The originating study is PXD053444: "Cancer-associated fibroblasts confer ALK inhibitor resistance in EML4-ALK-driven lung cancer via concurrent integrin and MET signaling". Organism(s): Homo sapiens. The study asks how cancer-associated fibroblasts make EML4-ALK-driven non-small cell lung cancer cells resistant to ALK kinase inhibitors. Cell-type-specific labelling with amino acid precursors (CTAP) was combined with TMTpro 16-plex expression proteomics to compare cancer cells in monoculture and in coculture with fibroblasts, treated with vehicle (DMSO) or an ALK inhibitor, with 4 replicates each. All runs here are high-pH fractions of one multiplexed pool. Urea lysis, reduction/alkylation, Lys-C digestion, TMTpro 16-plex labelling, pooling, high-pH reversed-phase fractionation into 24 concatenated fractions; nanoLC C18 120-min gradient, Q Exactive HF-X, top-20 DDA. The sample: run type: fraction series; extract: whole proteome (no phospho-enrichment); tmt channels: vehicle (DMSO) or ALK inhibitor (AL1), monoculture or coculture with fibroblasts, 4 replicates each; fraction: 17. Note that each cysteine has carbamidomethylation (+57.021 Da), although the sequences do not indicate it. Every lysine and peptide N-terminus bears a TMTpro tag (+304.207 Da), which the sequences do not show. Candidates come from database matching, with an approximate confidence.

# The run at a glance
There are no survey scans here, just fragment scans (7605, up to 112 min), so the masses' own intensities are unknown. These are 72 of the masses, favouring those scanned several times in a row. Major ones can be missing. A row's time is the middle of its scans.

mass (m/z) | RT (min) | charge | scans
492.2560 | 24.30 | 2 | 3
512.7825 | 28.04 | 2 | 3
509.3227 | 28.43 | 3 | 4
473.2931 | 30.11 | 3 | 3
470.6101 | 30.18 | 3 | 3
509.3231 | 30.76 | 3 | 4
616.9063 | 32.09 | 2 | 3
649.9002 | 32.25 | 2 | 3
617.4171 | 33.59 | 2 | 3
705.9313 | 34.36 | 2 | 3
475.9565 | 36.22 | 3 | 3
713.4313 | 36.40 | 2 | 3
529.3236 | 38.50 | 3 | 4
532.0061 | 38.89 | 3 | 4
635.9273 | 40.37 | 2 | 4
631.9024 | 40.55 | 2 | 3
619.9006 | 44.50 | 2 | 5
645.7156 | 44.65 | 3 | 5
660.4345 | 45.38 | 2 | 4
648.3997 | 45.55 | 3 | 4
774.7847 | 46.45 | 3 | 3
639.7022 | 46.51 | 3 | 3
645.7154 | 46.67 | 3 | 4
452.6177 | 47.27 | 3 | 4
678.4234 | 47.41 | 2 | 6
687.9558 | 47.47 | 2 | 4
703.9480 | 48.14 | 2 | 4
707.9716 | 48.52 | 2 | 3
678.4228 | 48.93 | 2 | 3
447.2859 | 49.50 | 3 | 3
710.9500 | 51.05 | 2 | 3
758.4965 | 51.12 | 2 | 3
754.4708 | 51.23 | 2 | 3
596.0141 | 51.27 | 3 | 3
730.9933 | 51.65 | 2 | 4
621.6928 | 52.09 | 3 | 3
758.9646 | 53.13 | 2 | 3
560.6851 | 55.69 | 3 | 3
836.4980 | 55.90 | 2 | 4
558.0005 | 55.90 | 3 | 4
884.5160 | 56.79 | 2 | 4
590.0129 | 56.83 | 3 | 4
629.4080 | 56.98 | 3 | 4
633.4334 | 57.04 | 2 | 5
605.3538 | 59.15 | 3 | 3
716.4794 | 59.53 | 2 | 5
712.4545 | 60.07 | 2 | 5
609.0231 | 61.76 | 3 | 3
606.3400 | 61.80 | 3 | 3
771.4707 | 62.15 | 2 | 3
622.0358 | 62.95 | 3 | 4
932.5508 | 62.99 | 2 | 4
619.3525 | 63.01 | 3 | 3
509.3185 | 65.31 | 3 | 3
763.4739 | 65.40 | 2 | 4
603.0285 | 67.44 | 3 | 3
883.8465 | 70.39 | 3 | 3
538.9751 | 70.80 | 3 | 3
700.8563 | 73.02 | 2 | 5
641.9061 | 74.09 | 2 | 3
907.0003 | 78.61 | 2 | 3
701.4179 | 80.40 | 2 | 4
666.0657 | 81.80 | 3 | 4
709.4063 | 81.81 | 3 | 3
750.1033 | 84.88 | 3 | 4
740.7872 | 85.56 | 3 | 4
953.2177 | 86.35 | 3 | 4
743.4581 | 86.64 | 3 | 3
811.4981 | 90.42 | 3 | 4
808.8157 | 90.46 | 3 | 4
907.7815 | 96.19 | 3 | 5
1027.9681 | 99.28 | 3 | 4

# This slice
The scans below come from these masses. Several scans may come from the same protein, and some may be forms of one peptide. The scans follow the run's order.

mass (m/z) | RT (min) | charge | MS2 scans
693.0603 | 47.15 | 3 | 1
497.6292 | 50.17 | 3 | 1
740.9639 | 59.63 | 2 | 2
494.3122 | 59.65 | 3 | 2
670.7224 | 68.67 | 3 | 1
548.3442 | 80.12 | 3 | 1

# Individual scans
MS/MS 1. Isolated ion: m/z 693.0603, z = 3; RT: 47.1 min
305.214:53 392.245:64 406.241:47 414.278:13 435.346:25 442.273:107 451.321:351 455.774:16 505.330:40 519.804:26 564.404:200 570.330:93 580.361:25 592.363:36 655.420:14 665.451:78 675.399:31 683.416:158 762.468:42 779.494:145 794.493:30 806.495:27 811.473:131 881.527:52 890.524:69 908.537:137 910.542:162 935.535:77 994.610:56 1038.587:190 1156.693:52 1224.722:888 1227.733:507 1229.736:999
Identified fragments: 451.32 y1, 564.40 y2, 665.45 y3, 779.49 y4, 908.54 y5, 442.27 b1, 570.33 b2, 683.42 b3, 811.47 b4, 406.24 b4(2+), 910.54 b5, 455.77 b5(2+), 519.80 b6(2+), 762.47 y4-NH3, 890.52 y5-H2O, 414.28 a1, 655.42 a3, 305.21 whole tag
Match: HQLQVQMENTLK
Estimated probability: 0.99
Source protein: Early endosome antigen 1 (EEA1, Q15075)

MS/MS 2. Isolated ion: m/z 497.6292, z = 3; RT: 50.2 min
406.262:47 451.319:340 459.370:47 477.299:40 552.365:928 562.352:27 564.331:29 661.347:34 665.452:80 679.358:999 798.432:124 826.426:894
Identified fragments: 451.32 y1, 552.37 y2, 665.45 y3, 406.26 b1, 477.30 b2, 564.33 b3, 679.36 b4, 826.43 b5, 661.35 b4-H2O, 798.43 a5
Match: TASDFITK
Estimated probability: 0.99
Source protein: Gelsolin (GSN, P06396)

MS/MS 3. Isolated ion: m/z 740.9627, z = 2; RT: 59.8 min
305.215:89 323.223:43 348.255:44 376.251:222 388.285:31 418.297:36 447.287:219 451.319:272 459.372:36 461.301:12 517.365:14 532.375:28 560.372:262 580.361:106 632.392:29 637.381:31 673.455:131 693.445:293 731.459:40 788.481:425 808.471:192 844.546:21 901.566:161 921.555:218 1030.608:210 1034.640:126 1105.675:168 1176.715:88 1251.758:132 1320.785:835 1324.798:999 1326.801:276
Identified fragments: 451.32 y1, 580.36 y2, 693.45 y3, 808.47 y4, 921.56 y5, 1034.64 y6, 1105.68 y7, 376.25 b1, 447.29 b2, 560.37 b3, 673.46 b4, 788.48 b5, 901.57 b6, 1030.61 b7, 348.26 a1, 532.38 a3, 305.22 whole tag
Match: AAILDLEK
Estimated probability: 0.99
Source protein: Early endosome antigen 1 (EEA1, Q15075)
Apparently also in the isolation window: IVDVIGEK (2+), giving 517.37 b2, 632.39 b3, 637.38 y3, 731.46 b4, 844.55 b5

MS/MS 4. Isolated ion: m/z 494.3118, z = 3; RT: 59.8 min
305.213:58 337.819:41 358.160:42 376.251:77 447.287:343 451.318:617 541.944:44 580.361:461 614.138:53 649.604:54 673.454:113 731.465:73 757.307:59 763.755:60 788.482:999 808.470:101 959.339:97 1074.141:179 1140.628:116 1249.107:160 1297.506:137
Same neutral mass as scan 3, in a different charge state and at about the same time. The peaks in common include scan 3's b1, b2, b4, b5, y1, y2 and y4.
Identified fragments: 451.32 y1, 580.36 y2, 808.47 y4, 376.25 b1, 447.29 b2, 673.45 b4, 788.48 b5, 358.16 internal DLE, 305.21 whole tag
Match: AAILDLEK
Estimated probability: 0.99
Source protein: Early endosome antigen 1 (EEA1, Q15075)

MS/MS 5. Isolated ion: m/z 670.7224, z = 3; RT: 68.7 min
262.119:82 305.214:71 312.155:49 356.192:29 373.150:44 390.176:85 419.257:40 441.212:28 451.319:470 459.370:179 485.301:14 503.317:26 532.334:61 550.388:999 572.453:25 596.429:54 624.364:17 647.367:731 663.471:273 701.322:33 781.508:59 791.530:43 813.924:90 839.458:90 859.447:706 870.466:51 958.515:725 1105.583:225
Identified fragments: 451.32 y1, 550.39 y2, 663.47 y3, 791.53 y4, 419.26 b1, 647.37 b3, 859.45 b5, 958.52 b6, 1105.58 b7, 262.12 internal FN, 312.16 internal PDV, 356.19 internal NQI, 390.18 internal FNQ, 701.32 internal PDVFNQ, 305.21 whole tag
Match: NLDPDVFNQIVK
Estimated probability: 0.99
Source protein: RNA polymerase II-associated protein 3 (RPAP3, Q9H6T3)

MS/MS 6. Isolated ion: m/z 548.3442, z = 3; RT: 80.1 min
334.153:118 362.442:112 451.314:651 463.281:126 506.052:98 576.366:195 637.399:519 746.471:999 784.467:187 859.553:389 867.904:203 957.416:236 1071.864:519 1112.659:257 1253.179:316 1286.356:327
Identified fragments: 451.31 y1, 637.40 y2, 784.47 y3, 463.28 b2, 576.37 b3, 746.47 b5, 859.55 b6, 334.15 internal FW
Match: TGLLGIFWK
Estimated probability: 0.99
Source protein: Protein kish-A (TMEM167A, Q8TBQ9)

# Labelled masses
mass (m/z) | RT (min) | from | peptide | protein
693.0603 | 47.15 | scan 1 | HQLQVQMENTLK | EEA1
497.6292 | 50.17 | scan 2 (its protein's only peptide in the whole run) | TASDFITK | GSN (rests on one peptide)
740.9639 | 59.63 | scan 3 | AAILDLEK | EEA1
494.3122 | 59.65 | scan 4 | AAILDLEK | EEA1
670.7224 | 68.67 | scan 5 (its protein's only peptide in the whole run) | NLDPDVFNQIVK | RPAP3 (rests on one peptide)
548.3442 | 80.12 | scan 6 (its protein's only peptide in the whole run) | TGLLGIFWK | TMEM167A (rests on one peptide)

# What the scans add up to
- Scans 1, 3 and 4: 2 peptides of Early endosome antigen 1 (EEA1, Q15075). These scans cover residues 885-892 and 899-910 of its 1411 residues.